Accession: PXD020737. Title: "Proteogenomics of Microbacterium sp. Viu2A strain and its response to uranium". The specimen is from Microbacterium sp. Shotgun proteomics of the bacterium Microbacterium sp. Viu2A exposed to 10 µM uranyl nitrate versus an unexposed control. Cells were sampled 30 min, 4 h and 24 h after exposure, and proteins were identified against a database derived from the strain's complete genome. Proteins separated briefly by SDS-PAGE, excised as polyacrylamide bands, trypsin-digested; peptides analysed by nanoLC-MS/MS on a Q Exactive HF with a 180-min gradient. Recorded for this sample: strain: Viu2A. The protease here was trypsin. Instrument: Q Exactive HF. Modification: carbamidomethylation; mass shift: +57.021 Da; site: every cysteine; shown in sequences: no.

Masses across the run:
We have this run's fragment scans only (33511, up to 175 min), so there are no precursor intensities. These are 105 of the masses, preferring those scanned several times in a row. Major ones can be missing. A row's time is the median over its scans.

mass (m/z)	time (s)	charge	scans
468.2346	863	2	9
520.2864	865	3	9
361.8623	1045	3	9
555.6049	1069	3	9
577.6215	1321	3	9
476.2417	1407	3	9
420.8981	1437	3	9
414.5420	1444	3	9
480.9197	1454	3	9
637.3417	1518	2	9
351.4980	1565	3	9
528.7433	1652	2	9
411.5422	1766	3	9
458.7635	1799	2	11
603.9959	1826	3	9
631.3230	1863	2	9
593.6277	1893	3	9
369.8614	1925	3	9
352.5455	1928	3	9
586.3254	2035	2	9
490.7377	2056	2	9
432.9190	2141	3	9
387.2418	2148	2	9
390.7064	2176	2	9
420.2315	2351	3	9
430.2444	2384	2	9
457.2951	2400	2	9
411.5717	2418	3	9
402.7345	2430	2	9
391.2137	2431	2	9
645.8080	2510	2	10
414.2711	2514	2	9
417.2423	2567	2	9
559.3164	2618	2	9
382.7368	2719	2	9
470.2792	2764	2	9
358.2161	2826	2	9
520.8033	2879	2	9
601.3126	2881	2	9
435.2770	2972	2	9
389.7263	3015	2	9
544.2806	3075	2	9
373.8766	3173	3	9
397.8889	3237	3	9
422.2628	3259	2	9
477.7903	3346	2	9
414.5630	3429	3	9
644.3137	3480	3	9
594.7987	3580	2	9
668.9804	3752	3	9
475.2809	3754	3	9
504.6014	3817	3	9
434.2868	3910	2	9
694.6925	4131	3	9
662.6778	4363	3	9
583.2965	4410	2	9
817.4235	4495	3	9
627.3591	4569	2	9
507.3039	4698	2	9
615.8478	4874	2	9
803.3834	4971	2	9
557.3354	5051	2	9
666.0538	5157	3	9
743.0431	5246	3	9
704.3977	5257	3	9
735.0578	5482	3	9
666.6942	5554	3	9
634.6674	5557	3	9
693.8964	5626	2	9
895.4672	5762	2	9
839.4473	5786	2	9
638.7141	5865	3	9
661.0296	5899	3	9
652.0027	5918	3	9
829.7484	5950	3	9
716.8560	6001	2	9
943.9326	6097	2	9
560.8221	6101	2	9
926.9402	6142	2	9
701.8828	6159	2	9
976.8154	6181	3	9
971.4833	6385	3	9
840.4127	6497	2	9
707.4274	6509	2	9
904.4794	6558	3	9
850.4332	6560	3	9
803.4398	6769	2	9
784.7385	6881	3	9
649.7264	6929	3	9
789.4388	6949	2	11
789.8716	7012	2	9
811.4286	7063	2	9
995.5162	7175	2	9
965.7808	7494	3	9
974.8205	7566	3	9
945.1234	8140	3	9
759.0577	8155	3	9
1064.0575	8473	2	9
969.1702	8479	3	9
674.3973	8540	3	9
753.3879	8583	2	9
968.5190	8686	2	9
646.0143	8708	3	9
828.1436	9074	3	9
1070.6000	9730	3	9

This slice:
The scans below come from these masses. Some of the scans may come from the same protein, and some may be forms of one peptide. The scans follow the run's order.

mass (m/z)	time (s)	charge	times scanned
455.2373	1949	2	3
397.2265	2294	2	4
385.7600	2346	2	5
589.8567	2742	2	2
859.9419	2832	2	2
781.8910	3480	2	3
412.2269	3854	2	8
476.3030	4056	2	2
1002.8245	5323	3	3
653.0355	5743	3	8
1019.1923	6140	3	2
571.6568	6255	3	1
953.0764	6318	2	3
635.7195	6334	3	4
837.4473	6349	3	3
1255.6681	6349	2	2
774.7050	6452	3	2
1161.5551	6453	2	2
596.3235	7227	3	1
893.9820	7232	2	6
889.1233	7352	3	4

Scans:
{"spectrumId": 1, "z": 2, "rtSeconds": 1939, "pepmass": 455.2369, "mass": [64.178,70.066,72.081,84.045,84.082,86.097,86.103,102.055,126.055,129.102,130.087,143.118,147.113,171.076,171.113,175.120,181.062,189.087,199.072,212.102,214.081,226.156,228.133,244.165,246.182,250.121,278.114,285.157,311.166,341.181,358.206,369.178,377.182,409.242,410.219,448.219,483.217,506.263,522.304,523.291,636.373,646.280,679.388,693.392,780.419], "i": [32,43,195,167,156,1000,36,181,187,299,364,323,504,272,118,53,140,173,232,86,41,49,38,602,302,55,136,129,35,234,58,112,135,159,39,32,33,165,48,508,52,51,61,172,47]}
ID: ESGLNYVK
How sure: 99%
Protein: Succinate--CoA ligase [ADP-forming] subunit beta (sucC, A0AAD3X1V0, Microbacterium maritypicum)
Labelled peaks:
- 86.097: immonium L/I
- 523.291: y4
- 147.113: y1
- 130.087: y1-NH3
- 143.118: internal-GL-CO
- 246.182: y2
- 129.102: y1-H2O
- 199.072: b2-H2O
- 72.081: immonium V
- 102.055: a1
- 189.087: a2
- 693.392: y6
- 84.045: immonium E-H2O
- 506.263: y4-NH3
- 409.242: y3
- 84.082: immonium K-NH3
- 278.114: internal-NY
- 377.182: internal-NYV
- 285.157: internal-GLN
- 171.113: internal-GL
- 369.178: b4-H2O
- 250.121: internal-NY-CO
- 636.373: y5
- 646.280: b6-H2O
- 780.419: y7
- 228.133: internal-LN
- 483.217: b5-H2O
- 448.219: internal-GLNY

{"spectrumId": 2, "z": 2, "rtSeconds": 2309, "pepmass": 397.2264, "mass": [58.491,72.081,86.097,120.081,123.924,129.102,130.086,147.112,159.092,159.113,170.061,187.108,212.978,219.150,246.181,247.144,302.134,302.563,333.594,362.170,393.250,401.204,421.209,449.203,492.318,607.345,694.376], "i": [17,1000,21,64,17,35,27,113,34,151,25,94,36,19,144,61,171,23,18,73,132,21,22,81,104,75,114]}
ID: VSDVFVK
How sure: 99%
Protein: Succinate--CoA ligase [ADP-forming] subunit beta (sucC, A0AAD3X1V0, Microbacterium maritypicum)
Labelled peaks:
- 72.081: immonium V
- 302.134: b3
- 159.113: a2
- 246.181: y2
- 393.250: y3
- 694.376: y6
- 147.112: y1
- 492.318: y4
- 187.108: b2
- 449.203: internal-SDVF
- 607.345: y5
- 362.170: internal-DVF
- 120.081: immonium F
- 247.144: internal-VF
- 129.102: y1-H2O
- 130.086: y1-NH3
- 401.204: b4
- 219.150: internal-VF-CO

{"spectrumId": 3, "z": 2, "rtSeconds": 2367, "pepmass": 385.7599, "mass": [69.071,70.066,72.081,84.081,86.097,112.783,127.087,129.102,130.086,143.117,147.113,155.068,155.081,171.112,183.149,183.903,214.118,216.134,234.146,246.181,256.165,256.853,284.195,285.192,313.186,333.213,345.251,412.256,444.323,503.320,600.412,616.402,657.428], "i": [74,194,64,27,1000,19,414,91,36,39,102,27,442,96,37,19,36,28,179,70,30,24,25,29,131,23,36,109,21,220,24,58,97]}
ID: IGGVVVVK
How sure: 70%
Not ruled out: LGGVVVVK (25%)
Protein: Succinate--CoA ligase [ADP-forming] subunit beta (sucC, A0AAD3X1V0, Microbacterium maritypicum)
Labelled peaks for the leading candidate:
- 86.097: immonium L/I
- 313.186: internal-GGVV
- 147.113: y1
- 657.428: y7
- 171.112: b2
- 129.102: y1-H2O
- 246.181: y2
- 72.081: immonium V
- 143.117: a2
- 130.086: y1-NH3
- 214.118: internal-GGV
- 345.251: y3
- 256.165: internal-GVV
- 84.081: immonium K-NH3
- 600.412: y6
- 444.323: y4

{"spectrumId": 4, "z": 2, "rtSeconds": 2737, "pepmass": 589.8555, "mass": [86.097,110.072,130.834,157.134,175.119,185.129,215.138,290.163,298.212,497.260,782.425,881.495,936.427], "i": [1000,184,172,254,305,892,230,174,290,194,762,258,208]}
ID: AILVTAIHNAR
How sure: 99%
Protein: ATP phosphoribosyltransferase (hisG, A0AAJ5VED9, Microbacterium maritypicum)
Labelled peaks:
- 86.097: immonium L/I
- 185.129: b2
- 782.425: y7
- 175.119: y1
- 298.212: b3
- 881.495: y8
- 157.134: a2
- 497.260: y4
- 110.072: immonium H

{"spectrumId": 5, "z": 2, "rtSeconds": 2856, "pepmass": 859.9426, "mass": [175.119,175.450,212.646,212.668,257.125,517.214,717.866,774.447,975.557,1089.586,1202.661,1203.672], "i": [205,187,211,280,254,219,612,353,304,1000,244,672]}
ID: MEQQIDSLSPVTSKR
How sure: 90%
Protein: Polyribonucleotide nucleotidyltransferase (pnp, A0A4Y4B6L8, Microbacterium maritypicum)
Labelled peaks:
- 1089.586: y10
- 774.447: y7
- 257.125: internal-QQ
- 1202.661: y11
- 517.214: b4
- 175.119: y1

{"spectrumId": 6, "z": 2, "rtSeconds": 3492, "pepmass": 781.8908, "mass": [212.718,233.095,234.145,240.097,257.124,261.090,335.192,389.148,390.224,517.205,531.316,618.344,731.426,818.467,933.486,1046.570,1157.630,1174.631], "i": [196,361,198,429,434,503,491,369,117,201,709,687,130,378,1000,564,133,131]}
Against scan 5, the neutral mass is about 156.10 Da lighter. Shared peaks include scan 5's b4. Shifted by that mass: scan 5's y7 to 618.344 (y6 here), y10 to 933.486 (y9 here), y11 to 1046.570 (y10 here).
ID: MEQQIDSLSPVTSK
How sure: 99%
Protein: Polyribonucleotide nucleotidyltransferase (pnp, A0A4Y4B6L8, Microbacterium maritypicum)
Labelled peaks:
- 933.486: y9
- 531.316: y5
- 618.344: y6
- 1046.570: y10
- 261.090: b2
- 335.192: y3
- 257.124: internal-QQ
- 818.467: y8
- 389.148: b3
- 233.095: a2
- 517.205: b4
- 234.145: y2
- 1174.631: y11
- 731.426: y7

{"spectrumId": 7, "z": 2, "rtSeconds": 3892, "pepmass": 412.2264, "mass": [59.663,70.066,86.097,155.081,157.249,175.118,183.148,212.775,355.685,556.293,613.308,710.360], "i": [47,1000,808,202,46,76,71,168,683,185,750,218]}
ID: IPGSFFR
How sure: 99%
Protein: Polyribonucleotide nucleotidyltransferase (pnp, A0A4Y4B6L8, Microbacterium maritypicum)
Labelled peaks:
- 70.066: immonium P
- 86.097: immonium L/I
- 613.308: y5
- 355.685: y6++
- 710.360: y6
- 155.081: internal-PG
- 556.293: y4
- 175.118: y1
- 183.148: a2

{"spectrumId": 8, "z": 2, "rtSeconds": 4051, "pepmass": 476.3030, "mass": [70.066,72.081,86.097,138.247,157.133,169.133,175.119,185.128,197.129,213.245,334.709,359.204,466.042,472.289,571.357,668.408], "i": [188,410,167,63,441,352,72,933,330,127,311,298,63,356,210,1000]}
ID: ALVPVLPSR
How sure: 99%
Protein: Polyribonucleotide nucleotidyltransferase (pnp, A0A4Y4B6L8, Microbacterium maritypicum)
Labelled peaks:
- 668.408: y6
- 185.128: b2
- 157.133: a2
- 72.081: immonium V
- 472.289: y4
- 169.133: internal-VP-CO
- 197.129: internal-VP
- 334.709: y6++
- 359.204: y3
- 571.357: y5
- 70.066: immonium P
- 86.097: immonium L/I
- 175.119: y1

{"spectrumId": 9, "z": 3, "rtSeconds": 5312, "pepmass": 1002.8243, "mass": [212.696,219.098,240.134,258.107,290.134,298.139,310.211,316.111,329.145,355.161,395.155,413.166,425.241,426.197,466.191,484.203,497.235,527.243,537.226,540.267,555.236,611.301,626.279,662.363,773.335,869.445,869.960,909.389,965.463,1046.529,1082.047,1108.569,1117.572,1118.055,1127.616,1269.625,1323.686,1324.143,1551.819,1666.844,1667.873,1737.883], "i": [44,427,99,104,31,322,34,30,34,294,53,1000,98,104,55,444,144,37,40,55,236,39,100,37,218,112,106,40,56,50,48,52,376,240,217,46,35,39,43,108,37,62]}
ID: IDDRGKLSLEPVLDDAPAADAAPAEDAAAE
How sure: 90%
Protein: Polyribonucleotide nucleotidyltransferase (pnp, A0A4Y4B6L8, Microbacterium maritypicum)
Labelled peaks:
- 413.166: internal-PAED
- 484.203: internal-PAEDA
- 219.098: y2
- 1117.572: b22++
- 298.139: internal-PAE
- 355.161: internal-DAPA
- 555.236: internal-PAEDAA
- 773.335: y8
- 1127.616: b10
- 497.235: internal-PAADAA
- 869.445: b16++
- 1666.844: b15
- 258.107: internal-AAD
- 426.197: internal-PAADA
- 240.134: internal-APA
- 425.241: internal-PVLD
- 1737.883: b16
- 540.267: internal-PVLDD
- 1108.569: b22-H2O++
- 1046.529: b20++
- 1082.047: b21++
- 1551.819: b14
- 611.301: internal-PVLDDA
- 662.363: b12++
- 310.211: internal-PVL
- 329.145: internal-AADA
- 290.134: y3
- 316.111: internal-AED

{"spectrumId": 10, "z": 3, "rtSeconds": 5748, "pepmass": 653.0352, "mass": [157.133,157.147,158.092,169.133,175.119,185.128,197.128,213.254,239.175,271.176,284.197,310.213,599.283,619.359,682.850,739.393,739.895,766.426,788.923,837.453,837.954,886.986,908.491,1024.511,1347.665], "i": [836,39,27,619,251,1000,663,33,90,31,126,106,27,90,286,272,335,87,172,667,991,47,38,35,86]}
Compared with scan 8, this peptide measures about 1005.49 Da heavier. Recurring here: scan 8's b2 and y1. Moved by the same mass, divided by the ion's charge: scan 8's y6++ to 837.453 (y14++ here).
ID: ALVPVLPSREEFPYAIR
How sure: 99%
Protein: Polyribonucleotide nucleotidyltransferase (pnp, A0A4Y4B6L8, Microbacterium maritypicum)
Labelled peaks:
- 185.128: b2
- 837.954: y14++ iso1
- 157.133: a2
- 837.453: y14++
- 197.128: internal-VP
- 169.133: internal-VP-CO
- 739.895: y12++ iso1
- 682.850: y11++
- 739.393: y12++
- 175.119: y1
- 788.923: y13++
- 284.197: b3
- 310.213: internal-LVP
- 619.359: y5
- 766.426: y6
- 1347.665: y11-NH3
- 886.986: y15++
- 1024.511: y8
- 271.176: y2-NH3
- 158.092: y1-NH3

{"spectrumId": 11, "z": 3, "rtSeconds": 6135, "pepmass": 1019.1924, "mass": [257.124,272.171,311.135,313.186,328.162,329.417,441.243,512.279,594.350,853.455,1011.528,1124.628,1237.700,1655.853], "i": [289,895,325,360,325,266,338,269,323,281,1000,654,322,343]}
ID: LAQQAQGAVAAYLDGETMLLSATSAGKHPR
How sure: 90%
Protein: Polyribonucleotide nucleotidyltransferase (pnp, A0A4Y4B6L8, Microbacterium maritypicum)
Labelled peaks:
- 1011.528: y10
- 272.171: y2
- 1124.628: y11
- 313.186: b3
- 1655.853: y16
- 441.243: b4
- 328.162: internal-AQQ
- 594.350: y5
- 1237.700: y12
- 257.124: internal-QQ
- 853.455: y8
- 512.279: b5

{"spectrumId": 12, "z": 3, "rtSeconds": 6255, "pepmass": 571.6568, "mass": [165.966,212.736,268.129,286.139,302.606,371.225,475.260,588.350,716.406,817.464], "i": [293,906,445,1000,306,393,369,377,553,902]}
ID: LDGIPTSVLTGALTQAR
How sure: 90%
Protein: Polyribonucleotide nucleotidyltransferase (pnp, A0A4Y4B6L8, Microbacterium maritypicum)
Labelled peaks:
- 286.139: b3
- 817.464: y8
- 716.406: y7
- 268.129: b3-H2O
- 588.350: y5
- 475.260: y4

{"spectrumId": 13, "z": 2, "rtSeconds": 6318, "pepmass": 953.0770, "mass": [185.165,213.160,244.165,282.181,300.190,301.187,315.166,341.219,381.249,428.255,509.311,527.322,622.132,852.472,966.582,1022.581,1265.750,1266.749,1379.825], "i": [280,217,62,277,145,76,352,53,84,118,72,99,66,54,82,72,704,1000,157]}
ID: VISVQIPVDKIGELIGPK
How sure: 90%
Protein: Polyribonucleotide nucleotidyltransferase (pnp, A0A4Y4B6L8, Microbacterium maritypicum)
Labelled peaks:
- 1266.749: y12 iso1
- 1265.750: y12
- 315.166: internal-SVQ
- 185.165: a2
- 282.181: b3-H2O
- 213.160: b2
- 300.190: b3
- 527.322: b5
- 381.249: b4-H2O
- 301.187: y3
- 509.311: b5-H2O
- 244.165: y2
- 341.219: internal-VQI

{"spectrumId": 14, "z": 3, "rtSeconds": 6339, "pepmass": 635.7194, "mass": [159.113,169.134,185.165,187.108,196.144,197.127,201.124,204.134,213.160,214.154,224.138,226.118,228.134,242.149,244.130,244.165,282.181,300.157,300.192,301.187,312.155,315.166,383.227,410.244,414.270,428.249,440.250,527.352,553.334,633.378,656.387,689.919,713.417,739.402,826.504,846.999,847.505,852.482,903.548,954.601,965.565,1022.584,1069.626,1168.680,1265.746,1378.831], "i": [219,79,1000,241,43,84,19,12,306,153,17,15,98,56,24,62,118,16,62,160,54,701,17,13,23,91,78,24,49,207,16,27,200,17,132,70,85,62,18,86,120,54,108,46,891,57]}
Same neutral mass as scan 13, at another charge and at about the same time. Shared peaks include that scan's b2, b3, y2, y3 and y12.
ID: VISVQIPVDKIGELIGPK
How sure: 98%
Protein: Polyribonucleotide nucleotidyltransferase (pnp, A0A4Y4B6L8, Microbacterium maritypicum)
Labelled peaks:
- 185.165: a2
- 1265.746: y12
- 315.166: internal-SVQ
- 213.160: b2
- 187.108: internal-SV
- 159.113: internal-SV-CO
- 633.378: y12++
- 713.417: y7
- 301.187: y3
- 214.154: internal-QI-CO
- 826.504: y8
- 282.181: b3-H2O
- 1069.626: y10
- 228.134: internal-VQ
- 428.249: internal-ISVQ
- 954.601: y9
- 847.505: y16++ iso1
- 197.127: internal-PV
- 169.134: internal-PV-CO
- 440.250: internal-PVDK
- 846.999: y16++
- 300.192: b3
- 244.165: y2
- 1378.831: y13
- 242.149: internal-QI
- 312.155: internal-PVD
- 553.334: internal-PVDKI
- 689.919: y13++
- 244.130: internal-DK
- 527.352: y5
- 414.270: y4
- 201.124: internal-IS
- 903.548: y17++
- 300.157: internal-IGE

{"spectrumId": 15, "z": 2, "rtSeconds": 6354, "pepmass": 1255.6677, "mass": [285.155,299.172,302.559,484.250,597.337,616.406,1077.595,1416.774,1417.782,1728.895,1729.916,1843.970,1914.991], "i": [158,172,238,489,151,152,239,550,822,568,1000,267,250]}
ID: AQVNAIANPTNPEIGEQFLGTVVK
How sure: 90%
Protein: Polyribonucleotide nucleotidyltransferase (pnp, A0A4Y4B6L8, Microbacterium maritypicum)
Labelled peaks:
- 1417.782: y13 iso1
- 1728.895: y16
- 1416.774: y13
- 484.250: b5
- 1077.595: y10
- 299.172: b3
- 285.155: internal-VNA
- 616.406: y6
- 597.337: b6

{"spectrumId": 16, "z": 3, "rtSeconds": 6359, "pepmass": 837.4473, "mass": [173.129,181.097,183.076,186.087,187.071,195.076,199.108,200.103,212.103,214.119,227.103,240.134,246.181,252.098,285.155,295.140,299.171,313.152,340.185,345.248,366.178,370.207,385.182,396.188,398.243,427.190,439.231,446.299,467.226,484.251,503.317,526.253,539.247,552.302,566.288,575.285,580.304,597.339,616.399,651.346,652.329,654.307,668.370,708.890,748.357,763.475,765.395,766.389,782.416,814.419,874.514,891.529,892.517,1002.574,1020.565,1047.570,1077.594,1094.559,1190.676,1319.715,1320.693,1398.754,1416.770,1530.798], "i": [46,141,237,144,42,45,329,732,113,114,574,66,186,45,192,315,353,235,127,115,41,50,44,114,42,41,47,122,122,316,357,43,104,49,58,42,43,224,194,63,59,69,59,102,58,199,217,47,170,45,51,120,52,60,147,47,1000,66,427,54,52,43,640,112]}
Same neutral mass as scan 15, at another charge and at about the same time. Shared peaks include that scan's b3, b5, b6, y6, y10 and y13.
ID: AQVNAIANPTNPEIGEQFLGTVVK
How sure: 99%
Protein: Polyribonucleotide nucleotidyltransferase (pnp, A0A4Y4B6L8, Microbacterium maritypicum)
Labelled peaks:
- 1077.594: y10
- 200.103: b2
- 1416.770: y13
- 227.103: internal-PE
- 1190.676: y11
- 503.317: y5
- 299.171: b3
- 199.108: internal-PT
- 484.251: b5
- 295.140: internal-NPT-H2O
- 183.076: b2-NH3
- 313.152: internal-NPT
- 597.339: b6
- 765.395: b8-NH3
- 763.475: y7
- 616.399: y6
- 285.155: internal-VNA
- 246.181: y2
- 782.416: b8
- 1020.565: y9
- 186.087: internal-NA
- 181.097: internal-PT-H2O
- 340.185: internal-PEI
- 467.226: b5-NH3
- 446.299: y4
- 891.529: y8
- 345.248: y3
- 214.119: internal-VN
- 396.188: b4-NH3
- 212.103: internal-NP
- 1530.798: y14
- 539.247: internal-PTNPE
- 708.890: y13++
- 654.307: internal-PEIGEQ
- 1094.559: b11
- 651.346: b7-NH3
- 1002.574: y9-H2O
- 668.370: b7
- 652.329: internal-PTNPEI
- 1319.715: y12
- 874.514: y8-NH3
- 370.207: internal-NAIA
- 173.129: y3++
- 1398.754: y13-H2O
- 580.304: b6-NH3
- 526.253: internal-PEIGE
- 187.071: internal-GE
- 427.190: internal-NPTN

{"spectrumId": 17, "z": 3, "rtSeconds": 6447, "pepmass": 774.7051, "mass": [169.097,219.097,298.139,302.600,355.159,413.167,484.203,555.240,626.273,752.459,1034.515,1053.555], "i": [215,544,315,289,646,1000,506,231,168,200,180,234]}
ID: LSLEPVLDDAPAADAAPAEDAAAE
How sure: 60%
Protein: Polyribonucleotide nucleotidyltransferase (pnp, A0A4Y4B6L8, Microbacterium maritypicum), if the peptide is right
Labelled peaks:
- 413.167: internal-PAED
- 355.159: internal-DAPA
- 219.097: y2
- 484.203: internal-PAEDA
- 298.139: internal-PAE
- 1053.555: b10
- 555.240: internal-PAEDAA
- 752.459: b7

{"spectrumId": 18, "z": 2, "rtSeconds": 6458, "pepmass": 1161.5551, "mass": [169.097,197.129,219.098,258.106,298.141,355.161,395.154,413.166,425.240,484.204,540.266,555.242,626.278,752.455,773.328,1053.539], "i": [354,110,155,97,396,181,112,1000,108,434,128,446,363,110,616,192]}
Relative to scan 9, the neutral mass is about 684.36 Da lighter. The peaks in common include scan 9's y2 and y8. Shifted by that mass: that scan's b16 to 1053.539 (b10 here).
ID: LSLEPVLDDAPAADAAPAEDAAAE
How sure: 60%
Protein: Polyribonucleotide nucleotidyltransferase (pnp, A0A4Y4B6L8, Microbacterium maritypicum), if the peptide is right
Labelled peaks:
- 413.166: internal-PAED
- 773.328: y8
- 555.242: internal-PAEDAA
- 484.204: internal-PAEDA
- 298.141: internal-PAE
- 1053.539: b10
- 355.161: internal-DAPA
- 219.098: y2
- 540.266: internal-PVLDD
- 752.455: b7
- 425.240: b4-H2O
- 258.106: internal-AAD

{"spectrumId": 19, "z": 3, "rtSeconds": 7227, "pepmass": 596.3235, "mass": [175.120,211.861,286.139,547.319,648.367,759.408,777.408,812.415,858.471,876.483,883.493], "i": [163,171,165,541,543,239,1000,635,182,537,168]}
ID: LGVADAVADVVETGTTLR
How sure: 90%
Protein: ATP phosphoribosyltransferase (hisG, A0AAJ5VED9, Microbacterium maritypicum)
Labelled peaks:
- 777.408: y7
- 812.415: b9
- 648.367: y6
- 547.319: y5
- 876.483: y8
- 759.408: y15++
- 858.471: y8-H2O
- 286.139: internal-VAD
- 175.120: y1

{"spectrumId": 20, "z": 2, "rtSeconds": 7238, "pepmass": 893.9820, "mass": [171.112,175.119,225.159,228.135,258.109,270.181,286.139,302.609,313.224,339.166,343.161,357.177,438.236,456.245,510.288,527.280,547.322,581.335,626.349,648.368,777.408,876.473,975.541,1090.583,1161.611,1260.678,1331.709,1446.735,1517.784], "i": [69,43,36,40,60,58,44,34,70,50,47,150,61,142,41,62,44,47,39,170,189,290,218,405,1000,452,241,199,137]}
Same neutral mass as scan 19, in a different charge state and at about the same time. Shared peaks include that scan's y1, y5, y6, y7 and y8.
ID: LGVADAVADVVETGTTLR
How sure: 99%
Protein: ATP phosphoribosyltransferase (hisG, A0AAJ5VED9, Microbacterium maritypicum)
Labelled peaks:
- 1161.611: y11
- 1260.678: y12
- 1090.583: y10
- 876.473: y8
- 1331.709: y13
- 975.541: y9
- 1446.735: y14
- 777.408: y7
- 648.368: y6
- 357.177: internal-VADA
- 456.245: b5
- 1517.784: y15
- 171.112: b2
- 527.280: b6
- 438.236: b5-H2O
- 258.109: internal-ADA
- 270.181: b3
- 343.161: internal-GVAD
- 286.139: internal-VAD
- 547.322: y5
- 175.119: y1
- 228.135: internal-GVA
- 626.349: b7

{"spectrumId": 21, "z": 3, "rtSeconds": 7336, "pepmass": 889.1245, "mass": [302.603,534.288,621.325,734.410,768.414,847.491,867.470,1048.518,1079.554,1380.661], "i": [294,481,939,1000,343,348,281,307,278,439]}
Relative to scan 11, this peptide measures about 390.20 Da lighter. Shifted by that mass: scan 11's y10 to 621.325 (y7 here), y11 to 734.410 (y8 here), y12 to 847.491 (y9 here).
ID: LAQQAQGAVAAYLDGETMLLSATSAGK
How sure: 90%
Protein: Polyribonucleotide nucleotidyltransferase (pnp, A0A4Y4B6L8, Microbacterium maritypicum)
Labelled peaks:
- 734.410: y8
- 621.325: y7
- 534.288: y6
- 1380.661: y14
- 847.491: y9
- 768.414: b8
- 867.470: b9

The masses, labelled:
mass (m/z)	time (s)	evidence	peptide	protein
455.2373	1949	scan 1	ESGLNYVK	sucC
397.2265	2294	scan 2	VSDVFVK	sucC
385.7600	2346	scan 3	IGGVVVVK (I or L uncertain)	sucC
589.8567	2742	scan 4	AILVTAIHNAR	hisG
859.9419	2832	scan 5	MEQQIDSLSPVTSKR	pnp
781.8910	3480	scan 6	MEQQIDSLSPVTSK	pnp
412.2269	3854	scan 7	IPGSFFR	pnp
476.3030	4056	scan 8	ALVPVLPSR	pnp
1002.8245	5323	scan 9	IDDRGKLSLEPVLDDAPAADAAPAEDAAAE	pnp
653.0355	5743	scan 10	ALVPVLPSREEFPYAIR	pnp
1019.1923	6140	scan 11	LAQQAQGAVAAYLDGETMLLSATSAGKHPR	pnp
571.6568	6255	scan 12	LDGIPTSVLTGALTQAR	pnp
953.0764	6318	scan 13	VISVQIPVDKIGELIGPK	pnp
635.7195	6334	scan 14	VISVQIPVDKIGELIGPK	pnp
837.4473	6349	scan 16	AQVNAIANPTNPEIGEQFLGTVVK	pnp
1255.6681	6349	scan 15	AQVNAIANPTNPEIGEQFLGTVVK	pnp
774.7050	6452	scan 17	LSLEPVLDDAPAADAAPAEDAAAE (uncertain)	pnp, if the peptide is right
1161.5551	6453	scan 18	LSLEPVLDDAPAADAAPAEDAAAE (uncertain)	pnp, if the peptide is right
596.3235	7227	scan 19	LGVADAVADVVETGTTLR	hisG
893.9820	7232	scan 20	LGVADAVADVVETGTTLR	hisG
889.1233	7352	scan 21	LAQQAQGAVAAYLDGETMLLSATSAGK	pnp

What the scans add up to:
- Scans 1, 2 and 3: 3 peptides of Succinate--CoA ligase [ADP-forming] subunit beta (sucC, A0AAD3X1V0, Microbacterium maritypicum). These scans cover residues 38-45, 169-175 and 240-247 of its 388 residues.
- Scans 4, 19 and 20: 2 peptides of ATP phosphoribosyltransferase (hisG, A0AAJ5VED9, Microbacterium maritypicum). These scans cover residues 147-164 and 269-279 of its 280 residues.
- Scans 5, 6, 7, 8, 9, 10, 11, 12, 13, 14, 15, 16 and 21: 11 peptides of Polyribonucleotide nucleotidyltransferase (pnp, A0A4Y4B6L8, Microbacterium maritypicum). These scans cover residues 30-59, 81-87, 402-416, 451-467, 556-572, 599-616, 654-677 and 729-758 of its 758 residues. Scans 17 and 18 may belong here too.